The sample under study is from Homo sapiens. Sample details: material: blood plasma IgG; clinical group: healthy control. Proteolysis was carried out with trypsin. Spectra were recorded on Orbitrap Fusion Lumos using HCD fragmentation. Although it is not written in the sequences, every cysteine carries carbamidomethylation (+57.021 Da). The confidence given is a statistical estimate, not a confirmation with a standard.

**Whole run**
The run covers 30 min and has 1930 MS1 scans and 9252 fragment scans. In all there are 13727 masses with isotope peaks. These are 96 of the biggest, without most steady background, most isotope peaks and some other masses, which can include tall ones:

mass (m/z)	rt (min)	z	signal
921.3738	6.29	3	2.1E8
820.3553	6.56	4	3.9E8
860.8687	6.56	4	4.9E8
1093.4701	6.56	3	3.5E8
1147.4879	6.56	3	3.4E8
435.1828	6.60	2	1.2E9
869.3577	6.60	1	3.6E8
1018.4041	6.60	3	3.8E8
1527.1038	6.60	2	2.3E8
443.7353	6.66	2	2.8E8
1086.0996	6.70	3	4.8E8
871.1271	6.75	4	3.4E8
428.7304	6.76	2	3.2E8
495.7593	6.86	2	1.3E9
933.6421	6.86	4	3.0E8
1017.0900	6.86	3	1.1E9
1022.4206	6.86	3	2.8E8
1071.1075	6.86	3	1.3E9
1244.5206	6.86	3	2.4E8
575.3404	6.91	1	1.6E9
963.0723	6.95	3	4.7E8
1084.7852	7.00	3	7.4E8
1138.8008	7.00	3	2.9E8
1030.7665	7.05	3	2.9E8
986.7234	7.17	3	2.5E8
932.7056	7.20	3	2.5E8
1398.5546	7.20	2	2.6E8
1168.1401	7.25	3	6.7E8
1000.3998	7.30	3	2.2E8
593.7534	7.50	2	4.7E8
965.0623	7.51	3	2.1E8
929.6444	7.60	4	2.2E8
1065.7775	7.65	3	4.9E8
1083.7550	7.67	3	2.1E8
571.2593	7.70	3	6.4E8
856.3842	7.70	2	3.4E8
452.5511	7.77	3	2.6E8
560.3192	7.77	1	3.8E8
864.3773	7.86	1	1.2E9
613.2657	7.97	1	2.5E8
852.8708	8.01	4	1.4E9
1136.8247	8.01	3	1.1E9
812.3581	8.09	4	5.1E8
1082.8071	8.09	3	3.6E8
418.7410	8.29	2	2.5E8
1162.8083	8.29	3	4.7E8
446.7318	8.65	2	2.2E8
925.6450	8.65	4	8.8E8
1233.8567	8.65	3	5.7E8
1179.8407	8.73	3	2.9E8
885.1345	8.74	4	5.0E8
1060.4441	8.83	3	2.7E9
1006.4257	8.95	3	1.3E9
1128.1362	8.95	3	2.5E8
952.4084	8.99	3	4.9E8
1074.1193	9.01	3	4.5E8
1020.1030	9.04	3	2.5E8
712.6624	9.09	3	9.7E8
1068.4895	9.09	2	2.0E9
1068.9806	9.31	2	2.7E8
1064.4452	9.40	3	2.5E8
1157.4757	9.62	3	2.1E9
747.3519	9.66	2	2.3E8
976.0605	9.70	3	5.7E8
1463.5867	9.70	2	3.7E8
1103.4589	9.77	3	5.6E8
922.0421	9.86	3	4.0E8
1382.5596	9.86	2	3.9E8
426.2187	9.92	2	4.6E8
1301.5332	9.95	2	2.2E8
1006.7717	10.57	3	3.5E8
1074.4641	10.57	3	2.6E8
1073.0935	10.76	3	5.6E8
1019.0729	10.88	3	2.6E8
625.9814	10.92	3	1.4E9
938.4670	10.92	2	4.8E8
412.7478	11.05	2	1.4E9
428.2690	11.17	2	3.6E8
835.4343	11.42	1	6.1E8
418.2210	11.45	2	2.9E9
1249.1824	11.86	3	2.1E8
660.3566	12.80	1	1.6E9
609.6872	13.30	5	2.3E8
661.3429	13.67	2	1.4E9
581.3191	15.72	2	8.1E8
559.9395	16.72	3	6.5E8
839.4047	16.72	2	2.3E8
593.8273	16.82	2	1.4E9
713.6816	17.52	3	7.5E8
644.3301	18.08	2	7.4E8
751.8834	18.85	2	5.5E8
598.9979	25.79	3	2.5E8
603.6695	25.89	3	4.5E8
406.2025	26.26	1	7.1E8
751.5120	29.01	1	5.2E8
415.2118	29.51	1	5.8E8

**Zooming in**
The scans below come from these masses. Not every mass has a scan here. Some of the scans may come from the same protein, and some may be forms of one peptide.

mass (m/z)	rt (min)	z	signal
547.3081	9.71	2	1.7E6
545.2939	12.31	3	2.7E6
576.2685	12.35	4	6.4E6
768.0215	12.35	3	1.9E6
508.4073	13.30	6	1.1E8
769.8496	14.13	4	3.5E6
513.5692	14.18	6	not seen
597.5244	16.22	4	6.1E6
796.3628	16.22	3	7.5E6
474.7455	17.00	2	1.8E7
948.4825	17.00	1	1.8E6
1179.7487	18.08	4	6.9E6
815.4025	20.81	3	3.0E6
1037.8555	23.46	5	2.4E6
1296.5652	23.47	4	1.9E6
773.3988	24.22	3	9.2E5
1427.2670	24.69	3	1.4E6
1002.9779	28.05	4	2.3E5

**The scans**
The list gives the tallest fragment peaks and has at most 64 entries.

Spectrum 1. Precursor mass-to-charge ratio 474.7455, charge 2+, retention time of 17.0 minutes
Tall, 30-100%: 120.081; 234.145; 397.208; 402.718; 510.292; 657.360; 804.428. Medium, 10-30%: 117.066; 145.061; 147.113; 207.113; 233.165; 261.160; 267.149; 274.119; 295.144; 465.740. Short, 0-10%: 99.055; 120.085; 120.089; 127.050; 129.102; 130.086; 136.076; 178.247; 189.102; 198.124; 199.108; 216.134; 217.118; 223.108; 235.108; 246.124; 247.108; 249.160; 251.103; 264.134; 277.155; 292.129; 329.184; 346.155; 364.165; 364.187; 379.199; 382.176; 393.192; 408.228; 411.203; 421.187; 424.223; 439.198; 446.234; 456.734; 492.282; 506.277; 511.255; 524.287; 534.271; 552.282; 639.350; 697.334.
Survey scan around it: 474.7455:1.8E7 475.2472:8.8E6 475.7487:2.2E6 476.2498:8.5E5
First choice: GSFFLYSK
ID confidence: confident
From: Immunoglobulin gamma-1 heavy chain (P0DOX5) (or a close relative)
What each peak is:
- a2, 117.07
- immonium F, 120.08
- b2-18, 127.05
- y1-18, 129.10
- y1-17, 130.09
- immonium Y, 136.08
- b2, 145.06
- y1, 147.11
- int SF-28, 207.11
- y2-18, 216.13
- y2-17, 217.12
- int YS-28, 223.11
- int FL-28, 233.17
- y2, 234.15
- int SF, 235.11
- int LY-28, 249.16
- int YS, 251.10
- int FL, 261.16
- a3, 264.13
- int FF-28, 267.15
- b3-18, 274.12
- int LY, 277.16
- b3, 292.13
- int FF, 295.14
- y5^2, 329.18
- int SFF-18, 364.17
- int LYS, 364.19
- y3-18, 379.20
- int SFF, 382.18
- y3, 397.21
- y6^2, 402.72
- int FFL, 408.23
- a4, 411.20
- b4-18, 421.19
- int FLY, 424.22
- b4, 439.20
- y7^2, 446.23
- parent-18^2, 465.74
- y4-18, 492.28
- y4, 510.29
- int FLYS, 511.26
- a5, 524.29
- b5-18, 534.27
- b5, 552.28
- y5-18, 639.35
- y5, 657.36
- b6-18, 697.33
- y6, 804.43

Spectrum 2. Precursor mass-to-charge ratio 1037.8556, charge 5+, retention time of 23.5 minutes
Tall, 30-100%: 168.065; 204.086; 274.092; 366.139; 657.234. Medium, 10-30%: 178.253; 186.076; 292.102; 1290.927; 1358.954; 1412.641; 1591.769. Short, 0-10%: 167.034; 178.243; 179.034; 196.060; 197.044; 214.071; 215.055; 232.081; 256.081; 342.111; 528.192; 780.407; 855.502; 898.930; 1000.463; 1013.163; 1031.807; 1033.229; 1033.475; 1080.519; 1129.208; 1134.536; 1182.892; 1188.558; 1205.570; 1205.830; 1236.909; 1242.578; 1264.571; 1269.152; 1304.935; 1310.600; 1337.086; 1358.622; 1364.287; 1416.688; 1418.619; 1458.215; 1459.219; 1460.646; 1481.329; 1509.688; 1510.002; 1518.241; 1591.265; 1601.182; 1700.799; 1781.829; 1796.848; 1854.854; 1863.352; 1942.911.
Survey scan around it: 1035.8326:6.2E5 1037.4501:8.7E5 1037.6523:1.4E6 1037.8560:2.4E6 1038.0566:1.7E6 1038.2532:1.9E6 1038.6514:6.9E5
First choice: no peptide assigned

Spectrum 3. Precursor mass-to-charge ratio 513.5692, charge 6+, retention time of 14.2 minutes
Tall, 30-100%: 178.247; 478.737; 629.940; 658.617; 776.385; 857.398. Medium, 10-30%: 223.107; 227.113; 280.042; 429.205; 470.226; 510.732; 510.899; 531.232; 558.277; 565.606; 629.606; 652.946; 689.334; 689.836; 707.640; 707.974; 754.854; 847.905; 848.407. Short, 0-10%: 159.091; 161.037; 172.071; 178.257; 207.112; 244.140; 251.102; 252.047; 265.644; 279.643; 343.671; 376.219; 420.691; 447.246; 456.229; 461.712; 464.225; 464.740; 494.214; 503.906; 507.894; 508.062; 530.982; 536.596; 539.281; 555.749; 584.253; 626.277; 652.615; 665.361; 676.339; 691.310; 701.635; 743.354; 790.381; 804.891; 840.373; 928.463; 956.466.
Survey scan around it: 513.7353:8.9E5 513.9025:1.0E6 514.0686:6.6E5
First choice: no reliable match

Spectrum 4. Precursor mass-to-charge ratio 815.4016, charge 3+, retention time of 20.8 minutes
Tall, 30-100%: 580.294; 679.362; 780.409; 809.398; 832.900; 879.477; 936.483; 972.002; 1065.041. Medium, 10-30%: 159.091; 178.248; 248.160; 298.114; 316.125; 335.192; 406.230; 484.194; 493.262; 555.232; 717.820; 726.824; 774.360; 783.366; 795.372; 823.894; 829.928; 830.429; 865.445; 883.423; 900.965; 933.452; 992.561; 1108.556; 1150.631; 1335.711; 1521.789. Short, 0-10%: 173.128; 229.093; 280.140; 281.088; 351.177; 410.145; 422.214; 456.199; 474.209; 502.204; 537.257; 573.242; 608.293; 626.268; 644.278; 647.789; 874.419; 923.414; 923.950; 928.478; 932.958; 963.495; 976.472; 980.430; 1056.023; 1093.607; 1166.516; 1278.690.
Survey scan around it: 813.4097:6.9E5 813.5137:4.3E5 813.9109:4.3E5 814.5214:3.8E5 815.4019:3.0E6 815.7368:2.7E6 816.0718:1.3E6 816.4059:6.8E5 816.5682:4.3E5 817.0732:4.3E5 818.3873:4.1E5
First choice: DTAMFFAHWGQGTLVTVSSASTK as its M+2 isotope
ID confidence: confident
From: Immunoglobulin gamma-1 heavy chain (P0DOX5)
What each peak is:
- immonium W, 159.09
- y2, 248.16
- y3, 335.19
- y4, 406.23
- y5, 493.26
- y6, 580.29
- y7, 679.36
- y8, 780.41
- y16^2, 829.93
- y16^2 13C, 830.43
- y17^2, 865.45
- y9, 879.48
- y10, 992.56
- y11, 1093.61
- y12, 1150.63
- y13, 1278.69
- y14, 1335.71
- y15, 1521.79

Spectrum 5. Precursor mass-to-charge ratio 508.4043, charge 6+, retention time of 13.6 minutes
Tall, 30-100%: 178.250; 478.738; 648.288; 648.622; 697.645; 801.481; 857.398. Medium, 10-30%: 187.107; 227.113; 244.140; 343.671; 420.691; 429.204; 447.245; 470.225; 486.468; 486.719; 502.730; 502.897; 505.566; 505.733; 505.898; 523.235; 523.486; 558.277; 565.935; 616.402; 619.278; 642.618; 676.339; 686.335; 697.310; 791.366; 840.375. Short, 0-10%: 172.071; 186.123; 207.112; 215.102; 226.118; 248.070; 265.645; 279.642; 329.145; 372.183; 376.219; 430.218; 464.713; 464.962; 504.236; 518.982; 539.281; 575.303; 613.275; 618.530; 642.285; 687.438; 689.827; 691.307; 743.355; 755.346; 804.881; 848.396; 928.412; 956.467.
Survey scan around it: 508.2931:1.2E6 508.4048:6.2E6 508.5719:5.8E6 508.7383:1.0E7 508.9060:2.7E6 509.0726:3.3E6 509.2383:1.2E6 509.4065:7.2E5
First choice: SRWQQGNVFSCSVMHEALHN(deam)HYTQK
ID confidence: confident
From: Immunoglobulin gamma-1 heavy chain (P0DOX5) (or a close relative)
What each peak is:
- int GN, 172.07
- int SV, 187.11
- y5^3, 226.12
- b2-17, 227.11
- b2, 244.14
- int SC, 248.07
- b4^2, 279.64
- b5^2, 343.67
- b6^2, 372.18
- y3, 376.22
- b7-17^2, 420.69
- b7^2, 429.20
- b3, 430.22
- y7^2, 464.71
- b8-17^2, 470.23
- b8^2, 478.74
- parent-17^6, 505.57
- parent-17^6 13C, 505.73
- parent-17^6 13C2, 505.90
- y4, 539.28
- b4, 558.28
- y14^3, 565.94
- y15^3, 619.28
- y16^3, 648.29
- y16^3 13C, 648.62
- y5, 676.34
- b5, 686.34
- y11^2, 689.83
- y17^3, 697.31
- y17^3 13C, 697.65
- b6, 743.36
- y12^2, 755.35
- y6, 791.37
- y13^2, 804.88
- b7-17, 840.38
- y14^2, 848.40
- b7, 857.40
- b8, 956.47

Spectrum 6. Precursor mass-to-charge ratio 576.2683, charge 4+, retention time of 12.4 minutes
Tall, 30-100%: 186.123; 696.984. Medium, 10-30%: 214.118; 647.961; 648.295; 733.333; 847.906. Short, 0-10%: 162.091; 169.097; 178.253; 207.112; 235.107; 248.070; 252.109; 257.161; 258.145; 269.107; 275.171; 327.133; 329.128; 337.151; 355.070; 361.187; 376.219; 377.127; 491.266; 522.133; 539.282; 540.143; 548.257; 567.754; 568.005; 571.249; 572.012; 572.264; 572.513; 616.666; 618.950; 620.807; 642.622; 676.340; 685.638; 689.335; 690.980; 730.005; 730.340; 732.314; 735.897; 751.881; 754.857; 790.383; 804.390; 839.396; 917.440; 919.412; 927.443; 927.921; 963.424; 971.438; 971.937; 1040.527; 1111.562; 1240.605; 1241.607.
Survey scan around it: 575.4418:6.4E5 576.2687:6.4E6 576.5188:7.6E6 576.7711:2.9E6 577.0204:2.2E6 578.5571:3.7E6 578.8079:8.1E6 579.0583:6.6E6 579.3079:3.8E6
Compared with scan 5, the neutral mass is about 743.34 Da lighter. Shared peaks include scan 5's y3, y4 and y5.
First choice: NVFSCSVMHEALHNHYTQK
ID confidence: confident
From: Immunoglobulin gamma-1 heavy chain (P0DOX5) (or a close relative)
What each peak is:
- a2, 186.12
- int FS-28, 207.11
- b2, 214.12
- int FS, 235.11
- int SC, 248.07
- int HN, 252.11
- y2-18, 257.16
- y2-17, 258.15
- int MH, 269.11
- y2, 275.17
- b3, 361.19
- y3, 376.22
- y4, 539.28
- parent-17^4, 572.01
- parent-17^4 13C, 572.26
- parent-17^4 13C2, 572.51
- y15^3, 618.95
- y10^2, 620.81
- y16^3, 647.96
- y16^3 13C, 648.30
- y5, 676.34
- y11^2, 689.34
- y17^3, 696.98
- y18^3, 730.01
- y18^3 13C, 730.34
- y12^2, 754.86
- y6, 790.38
- y13^2, 804.39
- y14-17^2, 839.40
- y14^2, 847.91
- y15-17^2, 919.41
- y7, 927.44
- y15^2, 927.92
- y16^2, 971.44
- y16^2 13C, 971.94
- y8, 1040.53
- y9, 1111.56
- y10, 1240.61
- y10 13C, 1241.61

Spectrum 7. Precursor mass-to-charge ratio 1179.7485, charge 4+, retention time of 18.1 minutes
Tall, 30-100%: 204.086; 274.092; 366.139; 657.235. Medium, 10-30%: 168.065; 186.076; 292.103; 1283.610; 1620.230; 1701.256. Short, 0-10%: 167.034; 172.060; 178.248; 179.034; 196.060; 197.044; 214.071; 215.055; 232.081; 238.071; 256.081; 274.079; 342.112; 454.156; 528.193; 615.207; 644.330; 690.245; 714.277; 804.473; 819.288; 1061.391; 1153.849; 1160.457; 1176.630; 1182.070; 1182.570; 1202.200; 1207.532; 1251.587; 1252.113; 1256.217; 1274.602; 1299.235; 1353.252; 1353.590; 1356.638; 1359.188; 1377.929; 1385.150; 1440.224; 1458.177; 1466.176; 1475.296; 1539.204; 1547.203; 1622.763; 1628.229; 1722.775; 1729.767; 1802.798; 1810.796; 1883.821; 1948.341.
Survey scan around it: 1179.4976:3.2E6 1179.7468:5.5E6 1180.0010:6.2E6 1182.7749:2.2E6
First choice: LAGKPTHVN(HexNAc4Hex5Fuc1NeuAc2)VSVVM(ox)AEVDGTCY as its M+2 isotope
ID confidence: fairly confident
From: Isoform 1 of Immunoglobulin heavy constant alpha 1 (IGHA1, P01876-1)
What each peak is:
- ox HexNAc-2H2O, 168.07
- ox HexNAc-H2O, 186.08
- ox HexNAc, 204.09
- ox NeuAc-H2O, 274.09
- ox NeuAc, 292.10
- y2, 342.11
- ox HexHexNAc, 366.14
- ox Hex2HexNAc, 528.19
- y5, 615.21
- ox HexHexNAcNeuAc, 657.24
- y6, 714.28
- b8, 804.47
- y9, 1061.39
- y10, 1160.46
- Y0^2, 1182.07
- Y0^2 13C, 1182.57
- Y1^2, 1283.61
- Y1+Fuc^2, 1356.64
- Y2^2, 1385.15
- Y2+Fuc^2, 1458.18
- Y3^2, 1466.18
- Y4^2, 1547.20
- Y5^2, 1628.23

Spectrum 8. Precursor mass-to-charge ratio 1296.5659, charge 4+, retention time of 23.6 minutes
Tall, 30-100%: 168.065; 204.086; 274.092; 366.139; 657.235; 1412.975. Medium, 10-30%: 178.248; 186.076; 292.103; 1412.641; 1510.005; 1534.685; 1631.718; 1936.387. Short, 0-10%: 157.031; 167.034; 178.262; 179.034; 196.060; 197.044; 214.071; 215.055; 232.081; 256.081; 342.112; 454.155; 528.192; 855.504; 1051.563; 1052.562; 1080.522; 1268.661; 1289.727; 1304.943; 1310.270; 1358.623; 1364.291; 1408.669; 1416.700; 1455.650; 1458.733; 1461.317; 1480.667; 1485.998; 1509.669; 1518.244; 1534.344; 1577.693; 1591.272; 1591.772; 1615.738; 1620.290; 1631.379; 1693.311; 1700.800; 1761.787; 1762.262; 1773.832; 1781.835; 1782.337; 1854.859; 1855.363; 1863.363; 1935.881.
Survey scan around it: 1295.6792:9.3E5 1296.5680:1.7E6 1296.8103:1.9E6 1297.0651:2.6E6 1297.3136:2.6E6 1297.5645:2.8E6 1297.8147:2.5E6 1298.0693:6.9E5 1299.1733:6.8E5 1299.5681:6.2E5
First choice: no confident match

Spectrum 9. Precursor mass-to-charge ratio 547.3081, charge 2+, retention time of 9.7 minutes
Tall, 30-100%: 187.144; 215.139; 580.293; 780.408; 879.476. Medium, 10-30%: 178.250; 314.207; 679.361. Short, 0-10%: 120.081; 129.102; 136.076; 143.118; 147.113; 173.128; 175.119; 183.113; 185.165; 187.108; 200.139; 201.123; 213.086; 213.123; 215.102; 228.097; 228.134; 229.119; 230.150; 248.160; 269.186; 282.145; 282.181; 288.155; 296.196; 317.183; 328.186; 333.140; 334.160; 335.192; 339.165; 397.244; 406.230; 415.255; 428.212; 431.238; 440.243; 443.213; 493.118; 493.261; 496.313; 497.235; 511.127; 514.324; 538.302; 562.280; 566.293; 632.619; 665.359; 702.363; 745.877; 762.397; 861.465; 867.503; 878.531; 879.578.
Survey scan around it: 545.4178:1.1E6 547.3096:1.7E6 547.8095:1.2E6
First choice: TLVTVSSASTK
ID confidence: confident
From: Immunoglobulin gamma-1 heavy chain (P0DOX5)
What each peak is:
- y1-18, 129.10
- y1, 147.11
- int VT-28, 173.13
- int VT-18, 183.11
- int VS, 187.11
- a2, 187.14
- int VT, 201.12
- b2, 215.14
- y2-18, 230.15
- y2, 248.16
- int TVS, 288.16
- b3-18, 296.20
- b3, 314.21
- y3-18, 317.18
- int SSAS, 333.14
- y3, 335.19
- b4-18, 397.24
- y4, 406.23
- b4, 415.26
- y9-18^2, 431.24
- y9^2, 440.24
- y5, 493.26
- b5-18, 496.31
- b5, 514.32
- parent-18^2, 538.30
- y6-18, 562.28
- y6, 580.29
- y7, 679.36
- y8-18, 762.40
- y8, 780.41
- y9-18, 861.47
- y9, 879.48

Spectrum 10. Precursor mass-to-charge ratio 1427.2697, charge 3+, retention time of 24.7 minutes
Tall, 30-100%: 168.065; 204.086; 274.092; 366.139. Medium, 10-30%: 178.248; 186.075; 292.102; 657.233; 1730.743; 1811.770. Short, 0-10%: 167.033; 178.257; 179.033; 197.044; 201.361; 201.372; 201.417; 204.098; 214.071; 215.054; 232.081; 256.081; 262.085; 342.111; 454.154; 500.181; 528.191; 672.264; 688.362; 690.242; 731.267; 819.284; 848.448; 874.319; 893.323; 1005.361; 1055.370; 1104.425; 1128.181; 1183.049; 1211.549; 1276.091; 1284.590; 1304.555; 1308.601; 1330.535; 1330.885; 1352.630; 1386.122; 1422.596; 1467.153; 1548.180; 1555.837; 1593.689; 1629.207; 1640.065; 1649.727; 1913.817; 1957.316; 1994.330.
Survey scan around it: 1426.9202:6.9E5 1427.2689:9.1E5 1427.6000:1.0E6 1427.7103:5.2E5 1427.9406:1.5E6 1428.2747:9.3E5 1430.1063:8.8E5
First choice: STGKPTLYN(HexNAc4Hex5NeuAc1)VSLVMSDTAGTCY as its M+1 isotope
ID confidence: fairly confident
From: Immunoglobulin mu heavy chain (P0DOX6)
What each peak is:
- ox HexNAc-2H2O, 168.07
- ox HexNAc-H2O, 186.08
- ox HexNAc, 204.09
- int TC, 262.09
- ox NeuAc-H2O, 274.09
- ox NeuAc, 292.10
- y2, 342.11
- ox HexHexNAc, 366.14
- y4, 500.18
- ox Hex2HexNAc, 528.19
- ox HexHexNAcNeuAc, 657.23
- y6, 672.26
- int PTLYNV, 688.36
- b8, 848.45
- y8, 874.32
- y9, 1005.36
- y10, 1104.43
- Y0^2, 1183.05
- Y1^2, 1284.59
- y12, 1304.56
- Y2^2, 1386.12
- Y3^2, 1467.15
- Y4^2, 1548.18
- Y5^2, 1629.21

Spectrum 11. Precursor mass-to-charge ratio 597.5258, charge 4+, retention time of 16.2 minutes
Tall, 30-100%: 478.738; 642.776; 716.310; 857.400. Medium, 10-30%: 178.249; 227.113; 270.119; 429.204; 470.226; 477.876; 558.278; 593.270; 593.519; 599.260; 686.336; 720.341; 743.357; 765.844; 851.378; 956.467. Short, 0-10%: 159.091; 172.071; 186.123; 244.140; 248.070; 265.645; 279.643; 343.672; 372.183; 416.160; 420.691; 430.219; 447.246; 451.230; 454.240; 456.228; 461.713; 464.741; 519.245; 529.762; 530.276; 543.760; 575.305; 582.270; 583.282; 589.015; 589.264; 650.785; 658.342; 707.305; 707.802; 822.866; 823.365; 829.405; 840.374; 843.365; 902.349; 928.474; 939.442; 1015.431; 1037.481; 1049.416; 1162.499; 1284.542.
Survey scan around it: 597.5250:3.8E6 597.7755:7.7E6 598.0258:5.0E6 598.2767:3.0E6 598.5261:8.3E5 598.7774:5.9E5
Compared with scan 5, the neutral mass is about 658.31 Da lighter. The peaks in common include that scan's b5, b5^2, b6, b6^2, b7, b7^2, b8 and b8^2. Shifted by that mass, divided by the ion's charge: that scan's y14^2 to 519.25 (y9^2 here), y17^3 to 477.88 (y12^3 here).
First choice: SRWQQGNVFSCSVMHEALHN
ID confidence: confident
From: Immunoglobulin gamma-1 heavy chain (P0DOX5) (or a close relative)
What each peak is:
- immonium W, 159.09
- int GN, 172.07
- b2-17, 227.11
- b2, 244.14
- int SC, 248.07
- y2, 270.12
- b4^2, 279.64
- b5^2, 343.67
- b6^2, 372.18
- b7-17^2, 420.69
- b7^2, 429.20
- b3, 430.22
- int HEAL, 451.23
- y4, 454.24
- b8-17^2, 470.23
- y12^3, 477.88
- b8^2, 478.74
- y9^2, 519.25
- b9-17^2, 543.76
- b4, 558.28
- y5, 583.28
- parent-17^4, 593.27
- parent-17^4 13C, 593.52
- y10^2, 599.26
- y11^2, 642.78
- a5, 658.34
- b5, 686.34
- y12-18^2, 707.31
- y12-17^2, 707.80
- y12^2, 716.31
- y6, 720.34
- b6, 743.36
- y13^2, 765.84
- y14^2, 822.87
- y14^2 13C, 823.37
- a7, 829.41
- b7-17, 840.37
- y7, 851.38
- b7, 857.40
- a8, 928.47
- b8-17, 939.44
- b8, 956.47
- y9, 1037.48
- y11, 1284.54

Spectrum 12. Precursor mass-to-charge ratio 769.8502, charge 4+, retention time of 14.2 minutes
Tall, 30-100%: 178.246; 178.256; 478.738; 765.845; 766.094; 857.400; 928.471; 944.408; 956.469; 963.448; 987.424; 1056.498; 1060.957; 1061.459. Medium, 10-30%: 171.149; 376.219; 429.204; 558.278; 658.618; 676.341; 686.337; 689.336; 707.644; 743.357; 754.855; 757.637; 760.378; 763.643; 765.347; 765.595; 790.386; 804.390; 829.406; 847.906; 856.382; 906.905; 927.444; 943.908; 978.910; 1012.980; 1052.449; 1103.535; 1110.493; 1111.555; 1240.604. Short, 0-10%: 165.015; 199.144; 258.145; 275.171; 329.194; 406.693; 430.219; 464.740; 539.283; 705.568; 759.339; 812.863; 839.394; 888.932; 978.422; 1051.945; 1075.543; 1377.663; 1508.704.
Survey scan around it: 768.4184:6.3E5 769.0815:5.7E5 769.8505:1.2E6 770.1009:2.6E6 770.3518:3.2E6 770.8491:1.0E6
First choice: no peptide assigned

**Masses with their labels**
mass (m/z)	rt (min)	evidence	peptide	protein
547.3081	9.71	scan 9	TLVTVSSASTK	Immunoglobulin gamma-1 heavy chain (P0DOX5)
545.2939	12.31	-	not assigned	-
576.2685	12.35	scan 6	NVFSCSVMHEALHNHYTQK	Immunoglobulin gamma-1 heavy chain (P0DOX5) (or a close relative)
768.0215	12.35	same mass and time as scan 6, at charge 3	NVFSCSVMHEALHNHYTQK	Immunoglobulin gamma-1 heavy chain (P0DOX5) (or a close relative)
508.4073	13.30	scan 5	SRWQQGNVFSCSVMHEALHN(deam)HYTQK	Immunoglobulin gamma-1 heavy chain (P0DOX5) (or a close relative)
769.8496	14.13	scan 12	not assigned	-
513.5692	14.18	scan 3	not assigned	-
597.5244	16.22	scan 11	SRWQQGNVFSCSVMHEALHN	Immunoglobulin gamma-1 heavy chain (P0DOX5) (or a close relative)
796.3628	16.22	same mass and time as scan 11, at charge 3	SRWQQGNVFSCSVMHEALHN	Immunoglobulin gamma-1 heavy chain (P0DOX5) (or a close relative)
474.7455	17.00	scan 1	GSFFLYSK	Immunoglobulin gamma-1 heavy chain (P0DOX5) (or a close relative)
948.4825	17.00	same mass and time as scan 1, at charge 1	GSFFLYSK	Immunoglobulin gamma-1 heavy chain (P0DOX5) (or a close relative)
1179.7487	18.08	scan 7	LAGKPTHVN(HexNAc4Hex5Fuc1NeuAc2)VSVVM(ox)AEVDGTCY as its M+2 isotope	IGHA1
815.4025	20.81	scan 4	DTAMFFAHWGQGTLVTVSSASTK as its M+2 isotope	Immunoglobulin gamma-1 heavy chain (P0DOX5)
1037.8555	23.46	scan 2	not assigned	-
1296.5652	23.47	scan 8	not assigned	-
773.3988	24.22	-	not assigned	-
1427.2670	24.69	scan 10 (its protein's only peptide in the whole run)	STGKPTLYN(HexNAc4Hex5NeuAc1)VSLVMSDTAGTCY as its M+1 isotope	Immunoglobulin mu heavy chain (P0DOX6) (rests on one peptide)
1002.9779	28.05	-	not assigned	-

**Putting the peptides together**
- Scans 1, 4, 5, 6, 9 and 11: 6 peptides of Immunoglobulin gamma-1 heavy chain (P0DOX5). These scans cover residues 101-123, 404-411 and 417-441 of its 449 residues. 4 of the peptides could also come from a close relative.